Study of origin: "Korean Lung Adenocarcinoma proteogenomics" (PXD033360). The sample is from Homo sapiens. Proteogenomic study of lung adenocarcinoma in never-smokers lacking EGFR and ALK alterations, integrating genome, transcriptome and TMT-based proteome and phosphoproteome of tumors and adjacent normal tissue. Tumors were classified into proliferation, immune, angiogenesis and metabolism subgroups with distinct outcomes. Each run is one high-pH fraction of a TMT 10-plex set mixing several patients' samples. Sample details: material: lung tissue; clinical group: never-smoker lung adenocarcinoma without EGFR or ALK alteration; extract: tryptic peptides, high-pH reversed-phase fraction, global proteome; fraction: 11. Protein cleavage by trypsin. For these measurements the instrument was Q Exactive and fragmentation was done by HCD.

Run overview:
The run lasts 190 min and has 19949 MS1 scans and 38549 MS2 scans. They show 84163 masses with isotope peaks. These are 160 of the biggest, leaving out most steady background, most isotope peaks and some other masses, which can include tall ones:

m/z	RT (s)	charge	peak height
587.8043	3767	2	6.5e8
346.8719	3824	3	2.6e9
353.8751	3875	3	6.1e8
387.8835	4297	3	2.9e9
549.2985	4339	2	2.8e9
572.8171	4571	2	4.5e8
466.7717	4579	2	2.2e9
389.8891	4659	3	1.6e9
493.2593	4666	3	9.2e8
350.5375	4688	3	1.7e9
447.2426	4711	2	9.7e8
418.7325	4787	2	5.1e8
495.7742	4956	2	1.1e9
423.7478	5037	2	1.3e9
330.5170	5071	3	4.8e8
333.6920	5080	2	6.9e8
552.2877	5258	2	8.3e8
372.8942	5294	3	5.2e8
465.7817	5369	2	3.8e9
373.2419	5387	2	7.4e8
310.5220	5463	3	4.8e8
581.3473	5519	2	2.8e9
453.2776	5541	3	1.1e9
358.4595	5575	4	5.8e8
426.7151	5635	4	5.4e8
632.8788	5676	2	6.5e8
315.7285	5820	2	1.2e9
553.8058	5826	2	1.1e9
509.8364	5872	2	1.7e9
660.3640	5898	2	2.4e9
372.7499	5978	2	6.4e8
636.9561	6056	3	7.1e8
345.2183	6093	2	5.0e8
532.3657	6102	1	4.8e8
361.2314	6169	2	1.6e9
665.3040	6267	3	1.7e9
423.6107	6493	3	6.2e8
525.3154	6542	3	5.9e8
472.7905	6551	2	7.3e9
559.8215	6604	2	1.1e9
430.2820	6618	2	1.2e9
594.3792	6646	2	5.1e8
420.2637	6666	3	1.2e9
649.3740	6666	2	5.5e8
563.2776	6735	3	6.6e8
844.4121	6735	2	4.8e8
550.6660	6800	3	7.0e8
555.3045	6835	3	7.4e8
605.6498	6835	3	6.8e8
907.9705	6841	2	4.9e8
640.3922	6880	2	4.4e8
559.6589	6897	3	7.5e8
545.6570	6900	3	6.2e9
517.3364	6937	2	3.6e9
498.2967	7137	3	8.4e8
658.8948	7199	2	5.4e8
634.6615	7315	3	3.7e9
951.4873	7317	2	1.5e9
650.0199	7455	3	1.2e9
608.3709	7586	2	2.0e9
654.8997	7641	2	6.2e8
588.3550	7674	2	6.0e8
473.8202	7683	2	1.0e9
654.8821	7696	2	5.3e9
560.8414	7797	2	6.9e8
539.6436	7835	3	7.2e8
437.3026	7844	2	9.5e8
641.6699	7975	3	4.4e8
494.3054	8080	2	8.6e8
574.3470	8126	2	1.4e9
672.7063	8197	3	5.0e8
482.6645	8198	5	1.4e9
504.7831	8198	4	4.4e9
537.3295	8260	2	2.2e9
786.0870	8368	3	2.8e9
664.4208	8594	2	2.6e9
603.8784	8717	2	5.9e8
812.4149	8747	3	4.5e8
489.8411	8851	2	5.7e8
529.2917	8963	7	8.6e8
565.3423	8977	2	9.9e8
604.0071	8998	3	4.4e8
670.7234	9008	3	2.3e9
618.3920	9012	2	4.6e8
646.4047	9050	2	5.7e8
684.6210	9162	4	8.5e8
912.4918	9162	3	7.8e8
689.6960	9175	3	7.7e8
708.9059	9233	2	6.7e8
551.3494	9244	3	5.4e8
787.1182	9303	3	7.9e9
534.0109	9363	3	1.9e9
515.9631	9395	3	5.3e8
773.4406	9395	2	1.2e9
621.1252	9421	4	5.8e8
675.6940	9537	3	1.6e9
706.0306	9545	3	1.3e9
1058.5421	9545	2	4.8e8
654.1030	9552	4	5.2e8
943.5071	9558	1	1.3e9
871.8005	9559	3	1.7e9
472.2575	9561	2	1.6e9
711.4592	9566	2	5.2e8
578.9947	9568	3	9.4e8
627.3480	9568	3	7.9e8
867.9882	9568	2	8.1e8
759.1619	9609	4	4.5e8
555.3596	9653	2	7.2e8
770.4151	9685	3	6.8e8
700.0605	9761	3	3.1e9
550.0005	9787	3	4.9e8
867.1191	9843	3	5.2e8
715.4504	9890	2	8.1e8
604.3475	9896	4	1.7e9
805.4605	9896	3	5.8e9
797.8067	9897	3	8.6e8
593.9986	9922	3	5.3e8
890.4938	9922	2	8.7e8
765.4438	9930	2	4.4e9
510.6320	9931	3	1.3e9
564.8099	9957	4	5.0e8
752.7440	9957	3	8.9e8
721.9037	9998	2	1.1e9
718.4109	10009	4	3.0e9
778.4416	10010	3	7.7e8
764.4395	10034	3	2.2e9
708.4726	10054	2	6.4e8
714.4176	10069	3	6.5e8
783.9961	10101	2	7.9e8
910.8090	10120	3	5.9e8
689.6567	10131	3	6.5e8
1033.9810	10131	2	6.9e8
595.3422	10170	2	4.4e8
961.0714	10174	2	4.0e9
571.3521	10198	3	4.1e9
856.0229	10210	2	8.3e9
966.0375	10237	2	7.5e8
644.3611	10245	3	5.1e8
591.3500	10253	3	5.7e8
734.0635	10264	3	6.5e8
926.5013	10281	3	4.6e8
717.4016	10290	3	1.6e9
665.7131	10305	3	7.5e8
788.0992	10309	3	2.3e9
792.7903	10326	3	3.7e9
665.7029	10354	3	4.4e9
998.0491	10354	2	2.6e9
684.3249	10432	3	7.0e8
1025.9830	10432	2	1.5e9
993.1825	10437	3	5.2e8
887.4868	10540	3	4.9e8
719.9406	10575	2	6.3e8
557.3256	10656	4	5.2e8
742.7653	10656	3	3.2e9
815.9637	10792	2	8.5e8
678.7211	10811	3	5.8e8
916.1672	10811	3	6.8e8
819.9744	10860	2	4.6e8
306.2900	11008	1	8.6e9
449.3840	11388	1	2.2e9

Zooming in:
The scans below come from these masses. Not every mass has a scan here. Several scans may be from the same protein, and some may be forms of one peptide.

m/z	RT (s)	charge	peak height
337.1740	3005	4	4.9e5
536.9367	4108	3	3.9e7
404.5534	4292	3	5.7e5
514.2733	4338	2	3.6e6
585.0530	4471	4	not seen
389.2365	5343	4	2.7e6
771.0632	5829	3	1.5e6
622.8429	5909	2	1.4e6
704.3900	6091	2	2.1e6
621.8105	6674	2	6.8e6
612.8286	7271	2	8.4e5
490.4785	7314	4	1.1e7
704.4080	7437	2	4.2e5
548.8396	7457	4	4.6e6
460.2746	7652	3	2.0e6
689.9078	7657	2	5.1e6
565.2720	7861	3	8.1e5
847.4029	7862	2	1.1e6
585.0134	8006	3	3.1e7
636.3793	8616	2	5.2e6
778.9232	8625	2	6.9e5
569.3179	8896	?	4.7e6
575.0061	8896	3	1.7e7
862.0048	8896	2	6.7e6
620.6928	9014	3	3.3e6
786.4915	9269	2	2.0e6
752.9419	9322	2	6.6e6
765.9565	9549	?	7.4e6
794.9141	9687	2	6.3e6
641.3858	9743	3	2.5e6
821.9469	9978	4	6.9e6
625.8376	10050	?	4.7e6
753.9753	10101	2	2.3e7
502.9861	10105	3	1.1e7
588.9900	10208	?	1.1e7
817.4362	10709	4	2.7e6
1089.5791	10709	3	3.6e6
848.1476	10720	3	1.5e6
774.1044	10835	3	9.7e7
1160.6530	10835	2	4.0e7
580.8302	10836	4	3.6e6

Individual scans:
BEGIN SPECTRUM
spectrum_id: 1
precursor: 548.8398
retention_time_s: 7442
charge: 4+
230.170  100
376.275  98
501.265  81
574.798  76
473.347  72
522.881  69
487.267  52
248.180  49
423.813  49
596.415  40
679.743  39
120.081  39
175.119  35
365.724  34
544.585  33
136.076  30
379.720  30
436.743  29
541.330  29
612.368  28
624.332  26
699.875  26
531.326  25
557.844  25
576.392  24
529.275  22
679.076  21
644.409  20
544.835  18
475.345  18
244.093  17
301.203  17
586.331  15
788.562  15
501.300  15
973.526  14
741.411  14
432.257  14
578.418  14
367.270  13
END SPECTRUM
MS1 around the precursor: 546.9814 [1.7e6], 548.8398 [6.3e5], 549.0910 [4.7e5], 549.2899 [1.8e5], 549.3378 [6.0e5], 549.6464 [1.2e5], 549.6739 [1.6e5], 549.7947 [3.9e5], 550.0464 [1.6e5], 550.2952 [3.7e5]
ID: (+229.16)-RTAAENEFVVLK(+229.16)K(+229.16), probability 0.99
What each peak is:
m/z 120.081: imm(F)
m/z 230.170: whole tag
m/z 244.093: int. EN
m/z 367.270: y(2) 2+
m/z 376.275: y(1)
m/z 379.720: b(5) 2+
m/z 423.813: y(3) 2+
m/z 436.743: b(6) 2+
m/z 473.347: y(4) 2+
m/z 501.265: b(7) 2+
m/z 522.881: y(5) 2+
m/z 541.330: b(3)-NH3
m/z 544.585: parent-NH3 4+
m/z 544.835: parent-NH3 4+ 13C
m/z 574.798: b(8) 2+
m/z 596.415: y(6) 2+
m/z 612.368: b(4)-NH3
m/z 624.332: b(9) 2+
m/z 741.411: b(5)-NH3

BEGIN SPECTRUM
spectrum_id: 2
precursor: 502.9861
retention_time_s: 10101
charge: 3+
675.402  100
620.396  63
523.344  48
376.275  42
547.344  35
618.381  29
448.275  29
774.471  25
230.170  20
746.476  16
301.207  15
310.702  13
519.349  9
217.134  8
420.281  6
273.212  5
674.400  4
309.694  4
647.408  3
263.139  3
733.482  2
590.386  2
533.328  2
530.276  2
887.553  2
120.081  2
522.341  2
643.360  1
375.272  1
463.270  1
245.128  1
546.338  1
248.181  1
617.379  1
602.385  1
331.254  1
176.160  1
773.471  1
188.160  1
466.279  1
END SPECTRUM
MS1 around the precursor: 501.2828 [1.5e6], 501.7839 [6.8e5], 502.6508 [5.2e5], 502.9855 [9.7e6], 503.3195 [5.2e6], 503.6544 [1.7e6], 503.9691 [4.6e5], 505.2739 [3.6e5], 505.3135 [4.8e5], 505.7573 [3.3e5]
ID: (+229.16)-AFVAGVLPFK(+229.16), probability 0.99
What each peak is:
m/z 120.081: imm(F)
m/z 217.134: int. PF-CO
m/z 230.170: whole tag
m/z 245.128: int. PF
m/z 273.212: a(1)
m/z 301.207: b(1)
m/z 310.702: y(3) 2+
m/z 376.275: y(1)
m/z 420.281: a(2)
m/z 448.275: b(2)
m/z 519.349: a(3)
m/z 523.344: y(2)
m/z 547.344: b(3)
m/z 590.386: a(4)
m/z 602.385: y(3)-H2O
m/z 618.381: b(4)
m/z 620.396: y(3)
m/z 647.408: a(5)
m/z 675.402: b(5)
m/z 733.482: y(4)
m/z 746.476: a(6)
m/z 774.471: b(6)
m/z 887.553: b(7)

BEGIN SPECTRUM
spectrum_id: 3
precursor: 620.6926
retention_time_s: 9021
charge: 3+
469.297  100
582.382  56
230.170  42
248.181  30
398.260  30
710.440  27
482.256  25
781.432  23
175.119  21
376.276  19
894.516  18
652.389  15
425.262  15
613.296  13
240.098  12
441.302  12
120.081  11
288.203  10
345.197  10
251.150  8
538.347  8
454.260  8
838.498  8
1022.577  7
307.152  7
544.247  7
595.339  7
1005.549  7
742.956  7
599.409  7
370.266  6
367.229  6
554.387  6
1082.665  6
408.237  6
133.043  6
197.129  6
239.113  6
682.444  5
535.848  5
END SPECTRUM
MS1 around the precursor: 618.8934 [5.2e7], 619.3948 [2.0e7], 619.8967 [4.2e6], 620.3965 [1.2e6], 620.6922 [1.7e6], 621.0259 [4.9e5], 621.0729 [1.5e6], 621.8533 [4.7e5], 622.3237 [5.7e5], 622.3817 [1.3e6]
ID: (+229.16)-PAALQQQLENIHLR, probability 0.99
What each peak is:
m/z 175.119: y(1)
m/z 230.170: whole tag
m/z 251.150: int. IH
m/z 288.203: y(2)
m/z 370.266: a(2)
m/z 398.260: b(2)
m/z 408.237: y(3)-NH3
m/z 425.262: y(3)
m/z 441.302: a(3)
m/z 469.297: b(3)
m/z 538.347: y(4)
m/z 554.387: a(4)
m/z 582.382: b(4)
m/z 652.389: y(5)
m/z 682.444: a(5)
m/z 710.440: b(5)
m/z 781.432: y(6)
m/z 838.498: b(6)
m/z 894.516: y(7)
m/z 1005.549: y(8)-NH3
m/z 1022.577: y(8)

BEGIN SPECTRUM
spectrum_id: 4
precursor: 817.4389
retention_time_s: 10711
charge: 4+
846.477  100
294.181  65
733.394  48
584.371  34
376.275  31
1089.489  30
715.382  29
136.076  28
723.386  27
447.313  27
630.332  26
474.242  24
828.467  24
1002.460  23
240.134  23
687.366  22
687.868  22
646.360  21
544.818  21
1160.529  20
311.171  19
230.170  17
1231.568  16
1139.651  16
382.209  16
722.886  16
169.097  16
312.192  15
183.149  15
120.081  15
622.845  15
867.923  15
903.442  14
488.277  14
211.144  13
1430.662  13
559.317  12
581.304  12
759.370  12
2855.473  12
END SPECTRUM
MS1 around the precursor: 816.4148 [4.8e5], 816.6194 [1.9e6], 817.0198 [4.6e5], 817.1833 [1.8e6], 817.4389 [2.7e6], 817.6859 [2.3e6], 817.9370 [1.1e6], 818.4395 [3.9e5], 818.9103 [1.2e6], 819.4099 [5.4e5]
ID: (+229.16)-SSLESIPLTLLPAAAAAGAAAASGGEEGVGGAGGR at M+1, probability 0.90
What each peak is:
m/z 169.097: int. PA
m/z 183.149: int. IP-CO
m/z 211.144: int. IP
m/z 230.170: whole tag
m/z 240.134: int. PAA
m/z 294.181: int. PLT-H2O
m/z 311.171: int. PAAA
m/z 312.192: int. PLT
m/z 382.209: int. PAAAA
m/z 474.242: y(6)
m/z 630.332: y(8)
m/z 646.360: b(4)
m/z 715.382: b(5)-H2O
m/z 733.394: b(5)
m/z 759.370: y(9)
m/z 828.467: b(6)-H2O
m/z 846.477: b(6)
m/z 1002.460: y(12)
m/z 1089.489: y(13)
m/z 1139.651: b(9)-H2O
m/z 1160.529: y(14)
m/z 1231.568: y(15)
m/z 1430.662: y(18)

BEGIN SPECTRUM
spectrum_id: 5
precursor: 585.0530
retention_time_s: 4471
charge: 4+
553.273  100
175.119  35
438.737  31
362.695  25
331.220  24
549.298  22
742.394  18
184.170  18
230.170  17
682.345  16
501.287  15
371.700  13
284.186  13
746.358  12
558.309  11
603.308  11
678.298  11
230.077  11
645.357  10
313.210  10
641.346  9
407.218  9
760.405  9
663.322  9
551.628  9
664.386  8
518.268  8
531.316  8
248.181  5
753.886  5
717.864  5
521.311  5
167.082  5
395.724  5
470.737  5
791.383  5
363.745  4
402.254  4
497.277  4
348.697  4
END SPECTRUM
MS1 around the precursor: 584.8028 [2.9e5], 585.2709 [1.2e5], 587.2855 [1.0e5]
ID: (+229.16)-EAAGTTAAAGTGGATEQPPRHR at M+1, probability 0.90
What each peak is:
m/z 175.119: y(1)
m/z 230.170: whole tag
m/z 331.220: a(1)
m/z 395.724: y(6) 2+
m/z 402.254: a(2)
m/z 501.287: b(3)
m/z 558.309: b(4)
m/z 603.308: y(11) 2+
m/z 641.346: b(5)-H2O
m/z 645.357: y(5)-NH3
m/z 682.345: y(13) 2+
m/z 717.864: y(14) 2+
m/z 742.394: b(6)-H2O
m/z 760.405: b(6)

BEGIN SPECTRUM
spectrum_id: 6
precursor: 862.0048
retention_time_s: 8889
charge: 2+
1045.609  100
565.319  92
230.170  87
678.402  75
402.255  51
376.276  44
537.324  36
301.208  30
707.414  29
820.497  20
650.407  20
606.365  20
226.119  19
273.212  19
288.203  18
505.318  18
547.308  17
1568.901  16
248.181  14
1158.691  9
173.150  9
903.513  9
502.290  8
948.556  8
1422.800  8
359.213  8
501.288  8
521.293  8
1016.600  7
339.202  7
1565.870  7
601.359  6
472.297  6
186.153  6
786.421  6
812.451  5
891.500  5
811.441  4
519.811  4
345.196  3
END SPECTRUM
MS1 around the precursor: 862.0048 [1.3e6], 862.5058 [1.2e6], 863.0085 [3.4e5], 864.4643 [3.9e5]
ID: (+229.16)-ATYLPQLTTEK(+229.16), probability 0.99
What each peak is:
m/z 226.119: int. PQ
m/z 230.170: whole tag
m/z 273.212: a(1)
m/z 301.208: b(1)
m/z 339.202: int. LPQ
m/z 376.276: y(1)
m/z 402.255: b(2)
m/z 505.318: y(2)
m/z 537.324: a(3)
m/z 547.308: b(3)-H2O
m/z 565.319: b(3)
m/z 606.365: y(3)
m/z 650.407: a(4)
m/z 678.402: b(4)
m/z 707.414: y(4)
m/z 820.497: y(5)
m/z 903.513: b(6)
m/z 948.556: y(6)
m/z 1016.600: b(7)
m/z 1045.609: y(7)
m/z 1158.691: y(8)
m/z 1422.800: y(10)

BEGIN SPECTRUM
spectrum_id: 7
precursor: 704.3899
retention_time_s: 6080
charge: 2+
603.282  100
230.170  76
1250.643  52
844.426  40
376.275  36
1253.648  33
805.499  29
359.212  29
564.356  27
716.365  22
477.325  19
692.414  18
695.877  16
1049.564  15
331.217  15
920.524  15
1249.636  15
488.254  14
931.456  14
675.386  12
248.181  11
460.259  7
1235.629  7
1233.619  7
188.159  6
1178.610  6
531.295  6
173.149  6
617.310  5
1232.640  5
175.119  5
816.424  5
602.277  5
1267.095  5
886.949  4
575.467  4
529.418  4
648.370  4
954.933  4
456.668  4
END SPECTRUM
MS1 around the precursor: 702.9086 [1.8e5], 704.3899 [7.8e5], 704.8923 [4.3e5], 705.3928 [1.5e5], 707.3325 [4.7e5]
ID: (+229.16)-EEDLQSTK(+229.16), probability 0.99
What each peak is:
m/z 230.170: whole tag
m/z 331.217: a(1)
m/z 359.212: b(1)
m/z 376.275: y(1)
m/z 460.259: a(2)
m/z 477.325: y(2)
m/z 488.254: b(2)
m/z 564.356: y(3)
m/z 603.282: b(3)
m/z 675.386: y(4)-NH3
m/z 692.414: y(4)
m/z 695.877: parent-NH3 2+
m/z 716.365: b(4)
m/z 805.499: y(5)
m/z 816.424: a(5)
m/z 844.426: b(5)
m/z 920.524: y(6)
m/z 931.456: b(6)
m/z 1049.564: y(7)

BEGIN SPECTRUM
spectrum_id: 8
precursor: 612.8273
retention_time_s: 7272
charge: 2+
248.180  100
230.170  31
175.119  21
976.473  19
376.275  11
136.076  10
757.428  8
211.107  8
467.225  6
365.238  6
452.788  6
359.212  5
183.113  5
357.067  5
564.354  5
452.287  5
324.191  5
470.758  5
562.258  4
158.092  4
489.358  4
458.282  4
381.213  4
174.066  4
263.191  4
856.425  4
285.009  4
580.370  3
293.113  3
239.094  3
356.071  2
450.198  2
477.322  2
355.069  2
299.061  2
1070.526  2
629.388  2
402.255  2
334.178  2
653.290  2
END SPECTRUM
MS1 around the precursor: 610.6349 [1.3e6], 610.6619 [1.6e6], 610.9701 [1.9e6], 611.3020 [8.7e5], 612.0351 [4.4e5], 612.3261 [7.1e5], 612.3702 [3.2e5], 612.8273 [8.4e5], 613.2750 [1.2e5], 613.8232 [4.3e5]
ID: unassigned

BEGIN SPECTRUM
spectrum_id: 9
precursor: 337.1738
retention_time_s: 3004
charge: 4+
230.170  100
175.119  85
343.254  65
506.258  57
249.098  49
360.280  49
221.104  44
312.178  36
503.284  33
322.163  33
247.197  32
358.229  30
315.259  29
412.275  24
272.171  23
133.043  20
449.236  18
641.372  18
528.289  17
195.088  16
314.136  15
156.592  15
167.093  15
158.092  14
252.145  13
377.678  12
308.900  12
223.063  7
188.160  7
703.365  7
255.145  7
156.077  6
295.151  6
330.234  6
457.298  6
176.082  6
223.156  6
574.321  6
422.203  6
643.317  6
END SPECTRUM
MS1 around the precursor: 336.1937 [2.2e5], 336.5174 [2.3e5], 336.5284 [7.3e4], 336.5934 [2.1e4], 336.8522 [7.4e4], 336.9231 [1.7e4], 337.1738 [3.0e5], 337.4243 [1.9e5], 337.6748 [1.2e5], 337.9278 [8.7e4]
ID: (+229.16)-LC(+57.02)AEHGHHR, probability 0.99
What each peak is:
m/z 133.043: imm(C(cam))
m/z 156.592: y(2) 2+
m/z 158.092: y(1)-NH3
m/z 167.093: int. HG-CO
m/z 175.119: y(1)
m/z 195.088: int. HG
m/z 230.170: whole tag
m/z 295.151: y(2)-NH3
m/z 312.178: y(2)
m/z 315.259: a(1)
m/z 322.163: y(5) 2+
m/z 343.254: b(1)
m/z 377.678: y(6)-H2O 2+
m/z 422.203: y(7) 2+
m/z 449.236: y(3)
m/z 503.284: b(2)
m/z 506.258: y(4)
m/z 574.321: b(3)
m/z 643.317: y(5)
m/z 703.365: b(4)

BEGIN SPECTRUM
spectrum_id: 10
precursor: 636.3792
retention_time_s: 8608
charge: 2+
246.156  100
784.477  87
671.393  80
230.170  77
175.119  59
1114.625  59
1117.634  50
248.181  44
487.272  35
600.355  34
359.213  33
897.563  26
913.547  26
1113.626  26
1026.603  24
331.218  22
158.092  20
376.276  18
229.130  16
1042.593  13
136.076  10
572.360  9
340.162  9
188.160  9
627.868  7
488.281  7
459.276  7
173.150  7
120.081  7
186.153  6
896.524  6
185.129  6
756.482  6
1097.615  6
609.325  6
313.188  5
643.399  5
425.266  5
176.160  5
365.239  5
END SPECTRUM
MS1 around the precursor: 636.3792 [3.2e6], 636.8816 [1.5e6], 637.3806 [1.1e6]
ID: (+229.16)-EQLALLEAR, probability 0.99
What each peak is:
m/z 158.092: y(1)-NH3
m/z 175.119: y(1)
m/z 185.129: int. LA
m/z 229.130: y(2)-NH3
m/z 230.170: whole tag
m/z 246.156: y(2)
m/z 313.188: int. QLA
m/z 331.218: a(1)
m/z 359.213: b(1)
m/z 459.276: a(2)
m/z 487.272: b(2)
m/z 488.281: y(4)
m/z 572.360: a(3)
m/z 600.355: b(3)
m/z 627.868: parent-NH3 2+
m/z 643.399: a(4)
m/z 671.393: b(4)
m/z 756.482: a(5)
m/z 784.477: b(5)
m/z 896.524: y(8)-NH3
m/z 897.563: b(6)
m/z 913.547: y(8)
m/z 1026.603: b(7)

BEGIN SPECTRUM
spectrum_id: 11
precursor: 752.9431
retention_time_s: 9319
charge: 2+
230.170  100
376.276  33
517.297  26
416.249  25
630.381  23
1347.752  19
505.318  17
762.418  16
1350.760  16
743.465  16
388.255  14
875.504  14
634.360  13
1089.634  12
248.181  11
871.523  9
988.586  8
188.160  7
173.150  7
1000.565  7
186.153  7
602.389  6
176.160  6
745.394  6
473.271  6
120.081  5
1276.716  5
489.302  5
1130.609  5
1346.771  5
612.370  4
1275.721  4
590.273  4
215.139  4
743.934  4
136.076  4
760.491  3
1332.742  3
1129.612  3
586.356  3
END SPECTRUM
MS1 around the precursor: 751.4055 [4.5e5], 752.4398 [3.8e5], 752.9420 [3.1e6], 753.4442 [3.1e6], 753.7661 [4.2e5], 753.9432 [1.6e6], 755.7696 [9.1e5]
ID: (+229.16)-WTLLQEQ(+0.98)K(+229.16), probability 0.99
What each peak is:
m/z 215.139: int. TL
m/z 230.170: whole tag
m/z 376.276: y(1)
m/z 388.255: a(1)
m/z 416.249: b(1)
m/z 489.302: a(2)
m/z 505.318: y(2)
m/z 517.297: b(2)
m/z 602.389: a(3)
m/z 612.370: b(3)-H2O
m/z 630.381: b(3)
m/z 634.360: y(3)
m/z 743.465: b(4)
m/z 743.934: parent-H2O 2+
m/z 745.394: y(4)-NH3
m/z 762.418: y(4)
m/z 871.523: b(5)
m/z 875.504: y(5)
m/z 988.586: y(6)
m/z 1000.565: b(6)
m/z 1089.634: y(7)
m/z 1129.612: b(7)

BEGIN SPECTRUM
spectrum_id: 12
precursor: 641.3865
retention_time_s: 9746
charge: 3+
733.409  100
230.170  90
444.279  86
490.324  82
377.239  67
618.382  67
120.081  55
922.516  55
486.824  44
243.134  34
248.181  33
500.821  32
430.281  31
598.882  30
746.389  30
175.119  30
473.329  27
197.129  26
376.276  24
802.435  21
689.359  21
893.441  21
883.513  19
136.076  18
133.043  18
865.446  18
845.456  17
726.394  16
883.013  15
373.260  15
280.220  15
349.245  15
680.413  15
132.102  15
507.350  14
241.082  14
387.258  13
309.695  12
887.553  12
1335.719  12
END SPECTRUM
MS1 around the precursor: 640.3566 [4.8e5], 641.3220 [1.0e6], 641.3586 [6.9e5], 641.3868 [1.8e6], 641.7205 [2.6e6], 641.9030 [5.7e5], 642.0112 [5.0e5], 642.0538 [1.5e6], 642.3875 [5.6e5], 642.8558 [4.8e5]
ID: (+229.16)-K(+229.16)WNLPVYFQIR, probability 0.99
What each peak is:
m/z 120.081: imm(F)
m/z 136.076: imm(Y)
m/z 175.119: y(1)
m/z 230.170: whole tag
m/z 387.258: b(2) 2+
m/z 444.279: b(3) 2+
m/z 500.821: b(4) 2+
m/z 598.882: b(6) 2+
m/z 680.413: b(7) 2+
m/z 726.394: y(5)
m/z 887.553: b(3)
m/z 922.516: y(7)
m/z 1335.719: y(10)

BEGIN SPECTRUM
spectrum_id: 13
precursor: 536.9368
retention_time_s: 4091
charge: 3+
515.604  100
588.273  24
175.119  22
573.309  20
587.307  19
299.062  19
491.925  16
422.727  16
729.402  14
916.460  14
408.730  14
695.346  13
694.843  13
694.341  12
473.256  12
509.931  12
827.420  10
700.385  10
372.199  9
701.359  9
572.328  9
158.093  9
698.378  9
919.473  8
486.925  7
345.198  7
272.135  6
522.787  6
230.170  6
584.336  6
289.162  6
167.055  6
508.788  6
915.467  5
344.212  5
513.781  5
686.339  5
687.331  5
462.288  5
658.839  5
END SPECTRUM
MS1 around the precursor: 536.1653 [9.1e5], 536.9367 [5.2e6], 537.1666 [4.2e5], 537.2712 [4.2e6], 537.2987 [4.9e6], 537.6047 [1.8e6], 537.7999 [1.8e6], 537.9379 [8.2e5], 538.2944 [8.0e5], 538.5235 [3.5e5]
ID: (+229.16)-NTRNEISEM(+15.99)NR, probability 0.99
What each peak is:
m/z 158.093: y(1)-NH3
m/z 175.119: y(1)
m/z 230.170: whole tag
m/z 272.135: y(2)-NH3
m/z 289.162: y(2)
m/z 344.212: b(1)
m/z 372.199: y(3)-CH4SO
m/z 422.727: b(5) 2+
m/z 513.781: b(7)-H2O 2+
m/z 515.604: parent-CH4SO 3+
m/z 522.787: b(7) 2+
m/z 584.336: b(3)-NH3
m/z 587.307: b(8) 2+
m/z 588.273: y(5)-CH4SO
m/z 698.378: b(4)-NH3
m/z 701.359: y(6)-CH4SO
m/z 827.420: b(5)-NH3

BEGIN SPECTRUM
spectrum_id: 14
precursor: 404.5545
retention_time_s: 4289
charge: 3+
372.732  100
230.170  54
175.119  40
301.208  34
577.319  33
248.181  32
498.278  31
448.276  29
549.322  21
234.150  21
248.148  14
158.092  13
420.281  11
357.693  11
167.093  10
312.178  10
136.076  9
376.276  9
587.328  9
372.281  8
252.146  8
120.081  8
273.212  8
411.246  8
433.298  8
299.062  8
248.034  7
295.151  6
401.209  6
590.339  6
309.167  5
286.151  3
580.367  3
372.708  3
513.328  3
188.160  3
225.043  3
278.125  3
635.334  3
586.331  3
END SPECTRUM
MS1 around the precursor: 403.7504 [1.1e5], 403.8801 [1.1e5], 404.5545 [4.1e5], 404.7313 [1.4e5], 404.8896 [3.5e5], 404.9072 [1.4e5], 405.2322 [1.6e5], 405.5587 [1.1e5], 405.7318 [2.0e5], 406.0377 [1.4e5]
ID: (+229.16)-AFEHSVHR, probability 0.99
What each peak is:
m/z 120.081: imm(F)
m/z 158.092: y(1)-NH3
m/z 175.119: y(1)
m/z 230.170: whole tag
m/z 273.212: a(1)
m/z 295.151: y(2)-NH3
m/z 301.208: b(1)
m/z 309.167: y(5)-H2O 2+
m/z 312.178: y(2)
m/z 357.693: b(4) 2+
m/z 401.209: b(5) 2+
m/z 411.246: y(3)
m/z 420.281: a(2)
m/z 448.276: b(2)
m/z 498.278: y(4)
m/z 549.322: a(3)
m/z 577.319: b(3)
m/z 635.334: y(5)

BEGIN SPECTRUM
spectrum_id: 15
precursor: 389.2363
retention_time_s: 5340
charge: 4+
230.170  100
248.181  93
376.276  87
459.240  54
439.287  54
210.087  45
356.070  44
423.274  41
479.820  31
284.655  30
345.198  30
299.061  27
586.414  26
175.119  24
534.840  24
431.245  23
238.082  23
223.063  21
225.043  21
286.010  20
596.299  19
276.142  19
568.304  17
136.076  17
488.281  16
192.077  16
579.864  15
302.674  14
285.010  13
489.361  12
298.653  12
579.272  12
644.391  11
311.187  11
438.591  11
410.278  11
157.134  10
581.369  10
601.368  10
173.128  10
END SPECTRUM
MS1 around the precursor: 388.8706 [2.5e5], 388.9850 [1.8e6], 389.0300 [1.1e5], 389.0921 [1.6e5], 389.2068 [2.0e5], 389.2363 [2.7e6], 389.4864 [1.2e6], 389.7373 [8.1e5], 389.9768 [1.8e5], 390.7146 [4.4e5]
ID: (+229.16)-DNHLAIERK(+229.16), probability 0.95
What each peak is:
m/z 230.170: whole tag
m/z 298.653: b(3) 2+
m/z 345.198: b(1)
m/z 376.276: y(1)
m/z 423.274: y(5) 2+
m/z 431.245: a(2)
m/z 459.240: b(2)
m/z 479.820: y(6) 2+
m/z 568.304: a(3)
m/z 579.272: b(3)-NH3
m/z 596.299: b(3)
m/z 644.391: y(3)-NH3

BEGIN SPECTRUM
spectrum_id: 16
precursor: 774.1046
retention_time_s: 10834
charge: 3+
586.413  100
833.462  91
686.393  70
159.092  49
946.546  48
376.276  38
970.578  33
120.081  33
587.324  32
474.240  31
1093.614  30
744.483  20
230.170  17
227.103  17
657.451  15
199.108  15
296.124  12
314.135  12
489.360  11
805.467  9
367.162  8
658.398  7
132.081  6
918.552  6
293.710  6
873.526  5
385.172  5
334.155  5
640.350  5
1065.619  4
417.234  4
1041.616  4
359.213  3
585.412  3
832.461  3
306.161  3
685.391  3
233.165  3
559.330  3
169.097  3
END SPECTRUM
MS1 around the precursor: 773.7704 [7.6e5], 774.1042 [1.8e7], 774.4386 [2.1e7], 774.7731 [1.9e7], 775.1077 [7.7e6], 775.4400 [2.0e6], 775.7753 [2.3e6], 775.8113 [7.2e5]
ID: (+229.16)-EDLVFIFWAPESAPLK(+229.16), probability 0.99
What each peak is:
m/z 120.081: imm(F)
m/z 159.092: imm(W)
m/z 169.097: int. AP
m/z 199.108: int. PE-CO
m/z 227.103: int. PE
m/z 230.170: whole tag
m/z 293.710: y(3) 2+
m/z 296.124: int. PES-H2O
m/z 306.161: int. FW-CO
m/z 314.135: int. PES
m/z 334.155: int. FW
m/z 359.213: b(1)
m/z 376.276: y(1)
m/z 385.172: int. APES
m/z 474.240: b(2)
m/z 489.360: y(2)
m/z 559.330: a(3)
m/z 586.413: y(3)
m/z 587.324: b(3)
m/z 657.451: y(4)
m/z 658.398: a(4)
m/z 686.393: b(4)
m/z 744.483: y(5)
m/z 805.467: a(5)
m/z 833.462: b(5)
m/z 873.526: y(6)
m/z 918.552: a(6)
m/z 946.546: b(6)
m/z 970.578: y(7)
m/z 1041.616: y(8)
m/z 1065.619: a(7)
m/z 1093.614: b(7)

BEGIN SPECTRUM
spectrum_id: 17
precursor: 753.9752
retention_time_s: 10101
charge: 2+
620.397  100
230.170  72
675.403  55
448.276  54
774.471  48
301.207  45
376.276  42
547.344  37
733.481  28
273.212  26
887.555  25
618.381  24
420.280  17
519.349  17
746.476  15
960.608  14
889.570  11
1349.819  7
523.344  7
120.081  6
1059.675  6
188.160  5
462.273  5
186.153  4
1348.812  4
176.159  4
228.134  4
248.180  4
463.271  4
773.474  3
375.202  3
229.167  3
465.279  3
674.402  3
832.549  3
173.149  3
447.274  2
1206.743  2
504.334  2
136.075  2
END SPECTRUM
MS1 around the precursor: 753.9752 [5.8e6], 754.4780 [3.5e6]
The same neutral mass as scan 2, in a different charge state and at about the same time. The peaks in common include scan 2's b(4), b(5), b(6), b(7), y(1), y(2), y(3) and y(4).
ID: (+229.16)-AFVAGVLPFK(+229.16), probability 0.99
What each peak is:
m/z 120.081: imm(F)
m/z 228.134: int. VAG
m/z 230.170: whole tag
m/z 273.212: a(1)
m/z 301.207: b(1)
m/z 375.202: int. FVAG
m/z 376.276: y(1)
m/z 420.280: a(2)
m/z 448.276: b(2)
m/z 519.349: a(3)
m/z 523.344: y(2)
m/z 547.344: b(3)
m/z 618.381: b(4)
m/z 620.397: y(3)
m/z 675.403: b(5)
m/z 733.481: y(4)
m/z 746.476: a(6)
m/z 774.471: b(6)
m/z 832.549: y(5)
m/z 887.555: b(7)
m/z 889.570: y(6)
m/z 960.608: y(7)
m/z 1059.675: y(8)
m/z 1206.743: y(9)

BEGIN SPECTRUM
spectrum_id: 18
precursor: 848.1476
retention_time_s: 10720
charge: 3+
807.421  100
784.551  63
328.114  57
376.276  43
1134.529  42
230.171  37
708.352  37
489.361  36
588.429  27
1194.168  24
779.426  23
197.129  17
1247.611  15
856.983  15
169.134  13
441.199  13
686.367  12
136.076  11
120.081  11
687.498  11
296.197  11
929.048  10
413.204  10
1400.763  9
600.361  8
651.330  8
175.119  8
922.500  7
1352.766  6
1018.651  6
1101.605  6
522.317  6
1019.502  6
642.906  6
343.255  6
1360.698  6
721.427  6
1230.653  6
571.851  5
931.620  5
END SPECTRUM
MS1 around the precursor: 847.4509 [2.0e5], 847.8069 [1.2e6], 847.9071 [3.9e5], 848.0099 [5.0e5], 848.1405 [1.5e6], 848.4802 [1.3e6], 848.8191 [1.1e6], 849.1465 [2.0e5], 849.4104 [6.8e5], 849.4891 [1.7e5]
ID: (+229.16)-GVNADK(+229.16)VGIEAAEMLLANLR, probability 0.90
What each peak is:
m/z 175.119: y(1)
m/z 230.171: whole tag
m/z 522.317: b(6) 2+
m/z 571.851: b(7) 2+
m/z 600.361: b(8) 2+
m/z 686.367: b(5)
m/z 721.427: b(10) 2+
m/z 856.983: b(13) 2+
m/z 922.500: b(14) 2+
m/z 929.048: y(15) 2+
m/z 1101.605: y(10)
m/z 1230.653: y(11)
m/z 1400.763: y(13)

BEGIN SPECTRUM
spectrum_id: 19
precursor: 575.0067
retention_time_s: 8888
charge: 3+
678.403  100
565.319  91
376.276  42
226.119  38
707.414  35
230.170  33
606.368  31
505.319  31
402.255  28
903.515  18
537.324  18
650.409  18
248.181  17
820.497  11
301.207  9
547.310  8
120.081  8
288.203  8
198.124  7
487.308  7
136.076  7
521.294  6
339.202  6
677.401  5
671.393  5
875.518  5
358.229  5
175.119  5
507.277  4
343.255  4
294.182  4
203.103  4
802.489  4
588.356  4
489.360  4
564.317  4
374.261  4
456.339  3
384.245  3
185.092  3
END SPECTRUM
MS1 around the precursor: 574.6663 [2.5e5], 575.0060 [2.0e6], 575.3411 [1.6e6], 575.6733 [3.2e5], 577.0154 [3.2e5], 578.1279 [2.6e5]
Same neutral mass as scan 6, in a different charge state and at about the same time. Recurring here: that scan's b(3), b(4), b(6), y(1), y(2), y(3), y(4) and y(5).
ID: (+229.16)-ATYLPQLTTEK(+229.16), probability 0.99
What each peak is:
m/z 136.076: imm(Y)
m/z 185.092: int. TT-H2O
m/z 198.124: int. PQ-CO
m/z 203.103: int. TT
m/z 226.119: int. PQ
m/z 230.170: whole tag
m/z 301.207: b(1)
m/z 339.202: int. LPQ
m/z 374.261: a(2)
m/z 376.276: y(1)
m/z 384.245: b(2)-H2O
m/z 402.255: b(2)
m/z 487.308: y(2)-H2O
m/z 505.319: y(2)
m/z 537.324: a(3)
m/z 547.310: b(3)-H2O
m/z 565.319: b(3)
m/z 588.356: y(3)-H2O
m/z 606.368: y(3)
m/z 650.409: a(4)
m/z 678.403: b(4)
m/z 707.414: y(4)
m/z 802.489: y(5)-H2O
m/z 820.497: y(5)
m/z 875.518: a(6)
m/z 903.515: b(6)

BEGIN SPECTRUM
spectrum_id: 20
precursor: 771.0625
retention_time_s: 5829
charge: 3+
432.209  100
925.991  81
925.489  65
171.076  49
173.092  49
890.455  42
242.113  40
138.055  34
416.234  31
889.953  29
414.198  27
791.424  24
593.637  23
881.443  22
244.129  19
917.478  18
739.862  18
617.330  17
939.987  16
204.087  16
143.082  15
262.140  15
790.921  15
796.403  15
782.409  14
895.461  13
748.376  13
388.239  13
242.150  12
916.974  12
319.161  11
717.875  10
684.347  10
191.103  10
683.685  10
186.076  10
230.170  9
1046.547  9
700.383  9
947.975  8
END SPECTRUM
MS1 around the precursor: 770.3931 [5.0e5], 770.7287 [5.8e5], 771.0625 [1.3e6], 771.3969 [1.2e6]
ID: none found

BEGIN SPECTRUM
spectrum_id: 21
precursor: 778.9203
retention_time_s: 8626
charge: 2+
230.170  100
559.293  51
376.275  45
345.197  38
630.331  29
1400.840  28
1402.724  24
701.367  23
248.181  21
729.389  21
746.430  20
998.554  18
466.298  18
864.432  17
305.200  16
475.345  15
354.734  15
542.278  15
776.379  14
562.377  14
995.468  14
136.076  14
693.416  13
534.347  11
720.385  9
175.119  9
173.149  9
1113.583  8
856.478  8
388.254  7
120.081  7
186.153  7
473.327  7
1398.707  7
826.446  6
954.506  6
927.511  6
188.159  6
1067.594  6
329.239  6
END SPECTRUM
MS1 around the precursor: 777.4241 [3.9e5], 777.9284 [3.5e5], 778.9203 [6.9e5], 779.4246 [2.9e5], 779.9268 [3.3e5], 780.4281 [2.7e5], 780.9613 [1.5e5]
ID: (+229.16)-DVDAAYMSK(+229.16)V, probability 0.99
What each peak is:
m/z 136.076: imm(Y)
m/z 230.170: whole tag
m/z 345.197: b(1)
m/z 475.345: y(2)
m/z 559.293: b(3)
m/z 562.377: y(3)
m/z 630.331: b(4)
m/z 693.416: y(4)
m/z 701.367: b(5)
m/z 720.385: b(9) 2+
m/z 856.478: y(5)
m/z 864.432: b(6)
m/z 927.511: y(6)
m/z 995.468: b(7)
m/z 998.554: y(7)
m/z 1113.583: y(8)

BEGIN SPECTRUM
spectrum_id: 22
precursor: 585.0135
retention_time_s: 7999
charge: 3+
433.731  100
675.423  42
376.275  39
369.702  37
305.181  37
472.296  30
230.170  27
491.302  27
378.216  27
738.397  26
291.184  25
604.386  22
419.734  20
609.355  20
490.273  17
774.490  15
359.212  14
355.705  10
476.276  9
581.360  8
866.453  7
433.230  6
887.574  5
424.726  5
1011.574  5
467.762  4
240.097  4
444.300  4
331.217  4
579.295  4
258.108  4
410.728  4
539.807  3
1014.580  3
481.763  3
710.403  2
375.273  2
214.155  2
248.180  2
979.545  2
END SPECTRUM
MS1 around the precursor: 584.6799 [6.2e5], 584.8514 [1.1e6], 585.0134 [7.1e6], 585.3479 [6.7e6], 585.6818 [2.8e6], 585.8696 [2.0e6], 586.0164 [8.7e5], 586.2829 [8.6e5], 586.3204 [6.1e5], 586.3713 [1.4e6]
ID: (+229.16)-ELHEQLVALDK(+229.16), probability 0.99
What each peak is:
m/z 230.170: whole tag
m/z 240.097: int. EQ-H2O
m/z 258.108: int. EQ
m/z 305.181: b(3) 2+
m/z 331.217: a(1)
m/z 359.212: b(1)
m/z 369.702: b(4) 2+
m/z 376.275: y(1)
m/z 424.726: b(5)-H2O 2+
m/z 433.731: b(5) 2+
m/z 472.296: b(2)
m/z 481.763: b(6)-NH3 2+
m/z 490.273: b(6) 2+
m/z 491.302: y(2)
m/z 539.807: b(7) 2+
m/z 581.360: a(3)
m/z 604.386: y(3)
m/z 609.355: b(3)
m/z 675.423: y(4)
m/z 710.403: a(4)
m/z 738.397: b(4)
m/z 774.490: y(5)
m/z 866.453: b(5)
m/z 887.574: y(6)
m/z 979.545: b(6)

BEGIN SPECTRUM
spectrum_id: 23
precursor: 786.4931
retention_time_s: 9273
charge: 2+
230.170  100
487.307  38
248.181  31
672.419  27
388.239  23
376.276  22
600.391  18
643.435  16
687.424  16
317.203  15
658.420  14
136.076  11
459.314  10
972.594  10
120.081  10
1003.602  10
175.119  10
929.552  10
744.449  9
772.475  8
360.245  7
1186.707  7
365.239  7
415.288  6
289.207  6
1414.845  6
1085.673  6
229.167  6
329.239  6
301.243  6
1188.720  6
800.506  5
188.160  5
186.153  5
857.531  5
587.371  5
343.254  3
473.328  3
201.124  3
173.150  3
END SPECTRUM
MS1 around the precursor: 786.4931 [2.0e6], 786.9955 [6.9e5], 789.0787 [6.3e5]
ID: (+229.16)-SAVISLEGK(+229.16)PL, probability 0.99
What each peak is:
m/z 201.124: int. IS
m/z 230.170: whole tag
m/z 289.207: a(1)
m/z 317.203: b(1)
m/z 360.245: a(2)
m/z 388.239: b(2)
m/z 415.288: int. GK(+229.16)
m/z 459.314: a(3)
m/z 487.307: b(3)
m/z 600.391: b(4)
m/z 643.435: y(4)
m/z 672.419: b(9) 2+
m/z 687.424: b(5)
m/z 772.475: y(5)
m/z 800.506: b(6)
m/z 929.552: b(7)
m/z 972.594: y(7)
m/z 1085.673: y(8)

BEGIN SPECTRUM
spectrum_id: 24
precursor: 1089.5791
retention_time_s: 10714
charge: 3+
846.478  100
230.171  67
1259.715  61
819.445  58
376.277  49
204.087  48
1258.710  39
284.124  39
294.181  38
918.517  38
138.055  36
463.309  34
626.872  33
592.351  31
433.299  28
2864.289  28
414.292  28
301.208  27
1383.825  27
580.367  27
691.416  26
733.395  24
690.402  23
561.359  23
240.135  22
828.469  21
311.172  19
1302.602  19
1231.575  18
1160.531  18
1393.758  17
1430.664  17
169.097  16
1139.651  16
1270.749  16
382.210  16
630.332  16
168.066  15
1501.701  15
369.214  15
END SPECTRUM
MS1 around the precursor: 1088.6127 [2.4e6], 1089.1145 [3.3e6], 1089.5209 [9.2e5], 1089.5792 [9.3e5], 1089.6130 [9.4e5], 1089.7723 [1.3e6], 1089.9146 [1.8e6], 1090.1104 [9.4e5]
ID: (+229.16)-SSLESIPLTLLPAAAAAGAAAASGGEEGVGGAGGR at M+1, probability 0.90
What each peak is:
m/z 230.171: whole tag
m/z 240.135: int. PAA
m/z 311.172: int. PAAA
m/z 382.210: int. PAAAA
m/z 630.332: y(8)
m/z 733.395: b(5)
m/z 828.469: b(6)-H2O
m/z 846.478: b(6)
m/z 1139.651: b(9)-H2O
m/z 1160.531: y(14)
m/z 1231.575: y(15)
m/z 1270.749: b(10)
m/z 1302.602: y(16)
m/z 1383.825: b(11)
m/z 1430.664: y(18)
m/z 1501.701: y(19)

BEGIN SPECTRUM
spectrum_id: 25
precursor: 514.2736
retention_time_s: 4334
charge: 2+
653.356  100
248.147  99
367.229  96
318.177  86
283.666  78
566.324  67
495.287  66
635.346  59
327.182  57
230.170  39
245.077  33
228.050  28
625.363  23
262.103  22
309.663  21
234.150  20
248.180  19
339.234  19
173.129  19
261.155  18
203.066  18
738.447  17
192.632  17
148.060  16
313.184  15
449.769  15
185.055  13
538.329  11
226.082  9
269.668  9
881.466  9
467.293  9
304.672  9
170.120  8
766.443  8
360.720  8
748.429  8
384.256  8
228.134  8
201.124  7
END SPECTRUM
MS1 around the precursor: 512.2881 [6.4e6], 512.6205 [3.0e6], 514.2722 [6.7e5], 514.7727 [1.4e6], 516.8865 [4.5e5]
ID: (+229.16)-HQASINE, probability 0.99
What each peak is:
m/z 148.060: y(1)
m/z 173.129: int. SI-CO
m/z 201.124: int. SI
m/z 228.134: int. IN
m/z 230.170: whole tag
m/z 245.077: y(2)-NH3
m/z 262.103: y(2)
m/z 318.177: b(4)-H2O 2+
m/z 327.182: b(4) 2+
m/z 339.234: a(1)
m/z 367.229: b(1)
m/z 467.293: a(2)
m/z 495.287: b(2)
m/z 538.329: a(3)
m/z 566.324: b(3)
m/z 625.363: a(4)
m/z 635.346: b(4)-H2O
m/z 653.356: b(4)
m/z 738.447: a(5)
m/z 748.429: b(5)-H2O
m/z 766.443: b(5)

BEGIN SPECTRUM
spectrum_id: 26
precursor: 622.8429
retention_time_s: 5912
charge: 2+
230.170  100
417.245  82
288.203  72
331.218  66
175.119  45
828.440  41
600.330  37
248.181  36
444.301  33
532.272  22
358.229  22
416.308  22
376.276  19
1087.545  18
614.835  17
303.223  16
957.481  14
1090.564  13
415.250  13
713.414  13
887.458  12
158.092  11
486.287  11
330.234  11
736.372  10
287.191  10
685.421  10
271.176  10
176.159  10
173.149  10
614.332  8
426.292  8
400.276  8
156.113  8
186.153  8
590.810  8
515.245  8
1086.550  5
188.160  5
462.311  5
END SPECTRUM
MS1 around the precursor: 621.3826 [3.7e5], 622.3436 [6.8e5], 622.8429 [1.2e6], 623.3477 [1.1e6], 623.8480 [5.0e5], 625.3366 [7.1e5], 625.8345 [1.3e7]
ID: (+229.16)-QGANIN(+0.98)EIR, probability 0.99
What each peak is:
m/z 158.092: y(1)-NH3
m/z 175.119: y(1)
m/z 230.170: whole tag
m/z 271.176: y(2)-NH3
m/z 288.203: y(2)
m/z 330.234: a(1)
m/z 358.229: b(1)
m/z 415.250: b(2)
m/z 417.245: y(3)
m/z 486.287: b(3)
m/z 515.245: y(4)-NH3
m/z 532.272: y(4)
m/z 600.330: b(4)
m/z 614.332: parent-NH3 2+
m/z 685.421: a(5)
m/z 713.414: b(5)
m/z 828.440: b(6)
m/z 887.458: y(8)
m/z 957.481: b(7)

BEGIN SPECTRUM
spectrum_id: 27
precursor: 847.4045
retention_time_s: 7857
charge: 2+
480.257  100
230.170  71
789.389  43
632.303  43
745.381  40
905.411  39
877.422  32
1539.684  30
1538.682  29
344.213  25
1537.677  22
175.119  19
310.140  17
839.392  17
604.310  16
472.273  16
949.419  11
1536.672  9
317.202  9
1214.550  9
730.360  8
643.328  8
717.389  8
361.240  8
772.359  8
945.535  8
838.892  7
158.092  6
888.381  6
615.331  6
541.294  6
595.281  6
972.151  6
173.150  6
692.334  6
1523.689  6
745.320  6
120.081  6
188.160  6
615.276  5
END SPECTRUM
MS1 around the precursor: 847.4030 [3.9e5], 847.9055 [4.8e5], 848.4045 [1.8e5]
ID: (+229.16)-NQC(+57.02)LC(+57.02)PPDFTGR, probability 0.99
What each peak is:
m/z 120.081: imm(F)
m/z 158.092: y(1)-NH3
m/z 175.119: y(1)
m/z 230.170: whole tag
m/z 310.140: int. PPD
m/z 344.213: b(1)
m/z 472.273: b(2)
m/z 480.257: y(4)
m/z 595.281: y(5)
m/z 604.310: a(3)
m/z 615.276: b(3)-NH3
m/z 632.303: b(3)
m/z 692.334: y(6)
m/z 717.389: a(4)
m/z 745.381: b(4)
m/z 772.359: y(7)-NH3
m/z 789.389: y(7)
m/z 838.892: parent-NH3 2+
m/z 877.422: a(5)
m/z 905.411: b(5)
m/z 949.419: y(8)
m/z 1214.550: b(8)

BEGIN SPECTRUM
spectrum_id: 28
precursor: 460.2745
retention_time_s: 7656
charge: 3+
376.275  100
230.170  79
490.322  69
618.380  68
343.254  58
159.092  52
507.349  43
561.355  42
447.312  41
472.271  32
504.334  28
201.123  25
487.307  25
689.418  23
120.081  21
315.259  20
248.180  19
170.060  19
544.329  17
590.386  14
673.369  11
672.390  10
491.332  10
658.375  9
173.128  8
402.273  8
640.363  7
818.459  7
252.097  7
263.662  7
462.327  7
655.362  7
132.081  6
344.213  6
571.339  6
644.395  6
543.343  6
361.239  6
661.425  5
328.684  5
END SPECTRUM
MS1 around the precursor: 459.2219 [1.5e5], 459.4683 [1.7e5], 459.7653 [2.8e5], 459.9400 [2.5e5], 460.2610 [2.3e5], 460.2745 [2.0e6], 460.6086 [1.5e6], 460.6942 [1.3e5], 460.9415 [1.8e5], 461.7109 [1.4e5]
ID: (+229.16)-IFQAENAK(+229.16), probability 0.99
What each peak is:
m/z 120.081: imm(F)
m/z 230.170: whole tag
m/z 315.259: a(1)
m/z 343.254: b(1)
m/z 376.275: y(1)
m/z 447.312: y(2)
m/z 462.327: a(2)
m/z 490.322: b(2)
m/z 543.343: y(3)-H2O
m/z 544.329: y(3)-NH3
m/z 561.355: y(3)
m/z 590.386: a(3)
m/z 618.380: b(3)
m/z 661.425: a(4)
m/z 672.390: b(4)-NH3
m/z 673.369: y(4)-NH3
m/z 689.418: b(4)
m/z 818.459: b(5)

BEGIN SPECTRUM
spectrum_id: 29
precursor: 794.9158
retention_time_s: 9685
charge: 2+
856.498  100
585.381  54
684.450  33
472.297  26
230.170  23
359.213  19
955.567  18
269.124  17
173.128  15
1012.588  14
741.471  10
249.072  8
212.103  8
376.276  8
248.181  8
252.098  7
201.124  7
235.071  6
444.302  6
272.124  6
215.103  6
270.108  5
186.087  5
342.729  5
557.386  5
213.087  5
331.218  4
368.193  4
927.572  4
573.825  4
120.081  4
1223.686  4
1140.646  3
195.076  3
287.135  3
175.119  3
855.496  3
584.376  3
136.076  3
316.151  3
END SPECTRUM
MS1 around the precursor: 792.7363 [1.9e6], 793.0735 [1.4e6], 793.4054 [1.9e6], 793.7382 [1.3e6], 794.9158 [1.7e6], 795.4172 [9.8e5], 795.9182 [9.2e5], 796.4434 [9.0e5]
ID: (+229.16)-EILVGDVGQTVDD, probability 0.99
What each peak is:
m/z 173.128: int. TV-CO
m/z 186.087: int. GQ
m/z 201.124: int. TV
m/z 215.103: int. DV
m/z 230.170: whole tag
m/z 249.072: y(2)
m/z 269.124: int. GQT-H2O
m/z 272.124: int. VGD
m/z 287.135: int. GQT
m/z 316.151: int. TVD
m/z 331.218: a(1)
m/z 359.213: b(1)
m/z 444.302: a(2)
m/z 472.297: b(2)
m/z 557.386: a(3)
m/z 585.381: b(3)
m/z 684.450: b(4)
m/z 741.471: b(5)
m/z 856.498: b(6)
m/z 927.572: a(7)
m/z 955.567: b(7)
m/z 1012.588: b(8)
m/z 1140.646: b(9)
m/z 1223.686: b(10)-H2O

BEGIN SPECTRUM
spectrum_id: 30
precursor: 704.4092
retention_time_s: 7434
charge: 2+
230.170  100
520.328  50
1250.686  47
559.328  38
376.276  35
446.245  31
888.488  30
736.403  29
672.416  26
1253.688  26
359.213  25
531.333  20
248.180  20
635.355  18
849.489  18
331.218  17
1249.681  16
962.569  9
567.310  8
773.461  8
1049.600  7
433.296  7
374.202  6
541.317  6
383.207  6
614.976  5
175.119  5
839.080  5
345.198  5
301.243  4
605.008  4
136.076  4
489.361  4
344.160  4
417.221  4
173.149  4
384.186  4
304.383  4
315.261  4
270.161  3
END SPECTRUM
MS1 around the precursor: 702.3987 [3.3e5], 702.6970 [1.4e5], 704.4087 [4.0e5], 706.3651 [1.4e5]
ID: (+229.16)-ESLITDSGK(+229.16), probability 0.99
What each peak is:
m/z 230.170: whole tag
m/z 331.218: a(1)
m/z 359.213: b(1)
m/z 376.276: y(1)
m/z 433.296: y(2)
m/z 446.245: b(2)
m/z 520.328: y(3)
m/z 531.333: a(3)
m/z 541.317: b(3)-H2O
m/z 559.328: b(3)
m/z 635.355: y(4)
m/z 672.416: b(4)
m/z 736.403: y(5)
m/z 773.461: b(5)
m/z 849.489: y(6)
m/z 888.488: b(6)
m/z 962.569: y(7)
m/z 1049.600: y(8)

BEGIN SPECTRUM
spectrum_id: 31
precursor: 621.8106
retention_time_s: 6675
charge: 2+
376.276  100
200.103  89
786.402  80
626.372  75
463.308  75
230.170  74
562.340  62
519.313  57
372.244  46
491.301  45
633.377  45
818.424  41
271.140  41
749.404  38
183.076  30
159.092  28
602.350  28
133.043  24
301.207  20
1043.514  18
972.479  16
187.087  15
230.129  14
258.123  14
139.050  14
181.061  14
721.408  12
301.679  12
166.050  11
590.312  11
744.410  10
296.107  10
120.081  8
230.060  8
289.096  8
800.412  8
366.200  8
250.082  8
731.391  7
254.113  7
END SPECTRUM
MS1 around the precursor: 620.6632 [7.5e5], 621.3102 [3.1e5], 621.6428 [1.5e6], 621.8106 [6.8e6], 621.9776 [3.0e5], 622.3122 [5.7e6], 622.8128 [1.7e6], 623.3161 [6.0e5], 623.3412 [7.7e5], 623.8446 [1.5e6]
ID: AQAWC(+57.02)YSK(+229.16), probability 0.99
What each peak is:
m/z 133.043: imm(C(cam))
m/z 159.092: imm(W)
m/z 183.076: b(2)-NH3
m/z 200.103: b(2)
m/z 230.129: int. AW-CO
m/z 230.170: whole tag
m/z 254.113: b(3)-NH3
m/z 258.123: int. AW
m/z 271.140: b(3)
m/z 376.276: y(1)
m/z 463.308: y(2)
m/z 626.372: y(3)
m/z 786.402: y(4)
m/z 972.479: y(5)
m/z 1043.514: y(6)

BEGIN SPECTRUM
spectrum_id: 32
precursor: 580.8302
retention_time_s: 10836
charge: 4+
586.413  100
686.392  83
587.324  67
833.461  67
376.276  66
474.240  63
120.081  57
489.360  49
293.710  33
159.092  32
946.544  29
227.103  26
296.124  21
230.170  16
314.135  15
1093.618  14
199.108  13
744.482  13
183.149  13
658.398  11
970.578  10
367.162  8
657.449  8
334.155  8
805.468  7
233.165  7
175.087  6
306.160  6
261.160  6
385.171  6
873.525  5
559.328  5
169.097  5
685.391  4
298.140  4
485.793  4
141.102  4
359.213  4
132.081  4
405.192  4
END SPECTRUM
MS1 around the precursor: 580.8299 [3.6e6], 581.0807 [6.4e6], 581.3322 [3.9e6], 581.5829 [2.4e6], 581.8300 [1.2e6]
The same neutral mass as scan 16, at another charge and at about the same time. The peaks in common include that scan's y(1), y(2), y(3), y(3) 2+, y(4), y(5), y(6) and y(7).
ID: (+229.16)-EDLVFIFWAPESAPLK(+229.16), probability 0.99
What each peak is:
m/z 120.081: imm(F)
m/z 141.102: int. AP-CO
m/z 159.092: imm(W)
m/z 169.097: int. AP
m/z 199.108: int. PE-CO
m/z 227.103: int. PE
m/z 230.170: whole tag
m/z 233.165: int. FI-CO
m/z 261.160: int. FI
m/z 293.710: y(3) 2+
m/z 296.124: int. PES-H2O
m/z 298.140: int. APE
m/z 306.160: int. FW-CO
m/z 314.135: int. PES
m/z 334.155: int. FW
m/z 359.213: b(1)
m/z 376.276: y(1)
m/z 385.171: int. APES
m/z 405.192: int. FWA
m/z 474.240: b(2)
m/z 485.793: y(7) 2+
m/z 489.360: y(2)
m/z 559.328: a(3)
m/z 586.413: y(3)
m/z 587.324: b(3)
m/z 657.449: y(4)
m/z 658.398: a(4)
m/z 686.392: b(4)
m/z 744.482: y(5)
m/z 805.468: a(5)
m/z 833.461: b(5)
m/z 873.525: y(6)
m/z 946.544: b(6)
m/z 970.578: y(7)
m/z 1093.618: b(7)

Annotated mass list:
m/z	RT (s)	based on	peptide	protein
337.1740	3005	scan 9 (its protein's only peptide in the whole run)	(+229.16)-LC(+57.02)AEHGHHR	VPS18 (rests on one peptide)
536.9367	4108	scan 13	(+229.16)-NTRNEISEM(+15.99)NR	KRT7 (or a close relative)
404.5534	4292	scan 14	(+229.16)-AFEHSVHR	NT5E
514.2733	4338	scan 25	(+229.16)-HQASINE	EPB41L1
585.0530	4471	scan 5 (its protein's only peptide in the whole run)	(+229.16)-EAAGTTAAAGTGGATEQPPRHR at M+1	SART1 (rests on one peptide)
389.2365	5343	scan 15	(+229.16)-DNHLAIERK(+229.16)	EPB41L1
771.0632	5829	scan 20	not assigned	-
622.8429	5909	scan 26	(+229.16)-QGANIN(+0.98)EIR	PCBP1
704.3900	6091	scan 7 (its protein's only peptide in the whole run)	(+229.16)-EEDLQSTK(+229.16)	ERLEC1 (rests on one peptide)
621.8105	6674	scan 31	AQAWC(+57.02)YSK(+229.16)	RAB7A
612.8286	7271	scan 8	not assigned	-
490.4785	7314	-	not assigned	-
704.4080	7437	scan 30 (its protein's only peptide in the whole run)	(+229.16)-ESLITDSGK(+229.16)	INO80 (rests on one peptide)
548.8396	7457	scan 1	(+229.16)-RTAAENEFVVLK(+229.16)K(+229.16)	KRT7 (or a close relative)
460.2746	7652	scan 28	(+229.16)-IFQAENAK(+229.16)	EXOC8
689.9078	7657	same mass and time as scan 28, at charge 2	(+229.16)-IFQAENAK(+229.16)	EXOC8
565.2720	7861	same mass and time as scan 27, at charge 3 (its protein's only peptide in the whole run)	(+229.16)-NQC(+57.02)LC(+57.02)PPDFTGR	LTBP3 (rests on one peptide)
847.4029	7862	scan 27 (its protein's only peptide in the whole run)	(+229.16)-NQC(+57.02)LC(+57.02)PPDFTGR	LTBP3 (rests on one peptide)
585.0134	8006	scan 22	(+229.16)-ELHEQLVALDK(+229.16)	CPT2
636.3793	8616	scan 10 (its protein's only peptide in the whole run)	(+229.16)-EQLALLEAR	CC2D1B (rests on one peptide)
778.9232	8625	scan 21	(+229.16)-DVDAAYMSK(+229.16)V	KRT7 (or a close relative)
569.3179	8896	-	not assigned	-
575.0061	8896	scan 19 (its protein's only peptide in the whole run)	(+229.16)-ATYLPQLTTEK(+229.16)	ACADSB (rests on one peptide)
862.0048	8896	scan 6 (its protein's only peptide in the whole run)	(+229.16)-ATYLPQLTTEK(+229.16)	ACADSB (rests on one peptide)
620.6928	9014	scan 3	(+229.16)-PAALQQQLENIHLR	COMMD10
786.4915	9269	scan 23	(+229.16)-SAVISLEGK(+229.16)PL	CFL1
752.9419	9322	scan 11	(+229.16)-WTLLQEQ(+0.98)K(+229.16)	KRT7 (or a close relative)
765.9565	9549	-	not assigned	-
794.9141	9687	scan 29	(+229.16)-EILVGDVGQTVDD	CFL1
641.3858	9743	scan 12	(+229.16)-K(+229.16)WNLPVYFQIR	COG2
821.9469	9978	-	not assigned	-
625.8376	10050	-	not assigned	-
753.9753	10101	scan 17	(+229.16)-AFVAGVLPFK(+229.16)	RTCA
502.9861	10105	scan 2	(+229.16)-AFVAGVLPFK(+229.16)	RTCA
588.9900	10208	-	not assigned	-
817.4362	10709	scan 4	(+229.16)-SSLESIPLTLLPAAAAAGAAAASGGEEGVGGAGGR at M+1	EXOC8
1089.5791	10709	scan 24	(+229.16)-SSLESIPLTLLPAAAAAGAAAASGGEEGVGGAGGR at M+1	EXOC8
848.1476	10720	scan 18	(+229.16)-GVNADK(+229.16)VGIEAAEMLLANLR	RTCA
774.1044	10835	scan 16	(+229.16)-EDLVFIFWAPESAPLK(+229.16)	CFL1 (or a close relative)
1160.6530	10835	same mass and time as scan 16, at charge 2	(+229.16)-EDLVFIFWAPESAPLK(+229.16)	CFL1 (or a close relative)
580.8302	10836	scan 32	(+229.16)-EDLVFIFWAPESAPLK(+229.16)	CFL1 (or a close relative)

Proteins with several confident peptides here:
- Scans 1, 11, 13 and 21: 4 peptides of Keratin, type II cytoskeletal 7 (KRT7, P08729). These scans cover residues 123-130, 187-209 and 303-313 of its 469 residues. 1 of the peptides could also come from a close relative.
- Scans 2, 17 and 18: 2 peptides of RNA 3'-terminal phosphate cyclase (RTCA, O00442). These scans cover residues 196-205 and 267-286 of its 366 residues.
- Scans 4, 24 and 28: 2 peptides of Exocyst complex component 8 (EXOC8, Q8IYI6). These scans cover residues 96-130 and 261-268 of its 725 residues.
- Scans 15 and 25: 2 peptides of Band 4.1-like protein 1 (EPB41L1, Q9H4G0). These scans cover residues 507-513 and 596-604 of its 881 residues.
- Scans 16, 23, 29 and 32: 3 peptides of Cofilin-1 (CFL1, P23528). These scans cover residues 54-66, 97-112 and 156-166 of its 166 residues. 1 of the peptides could also come from a close relative.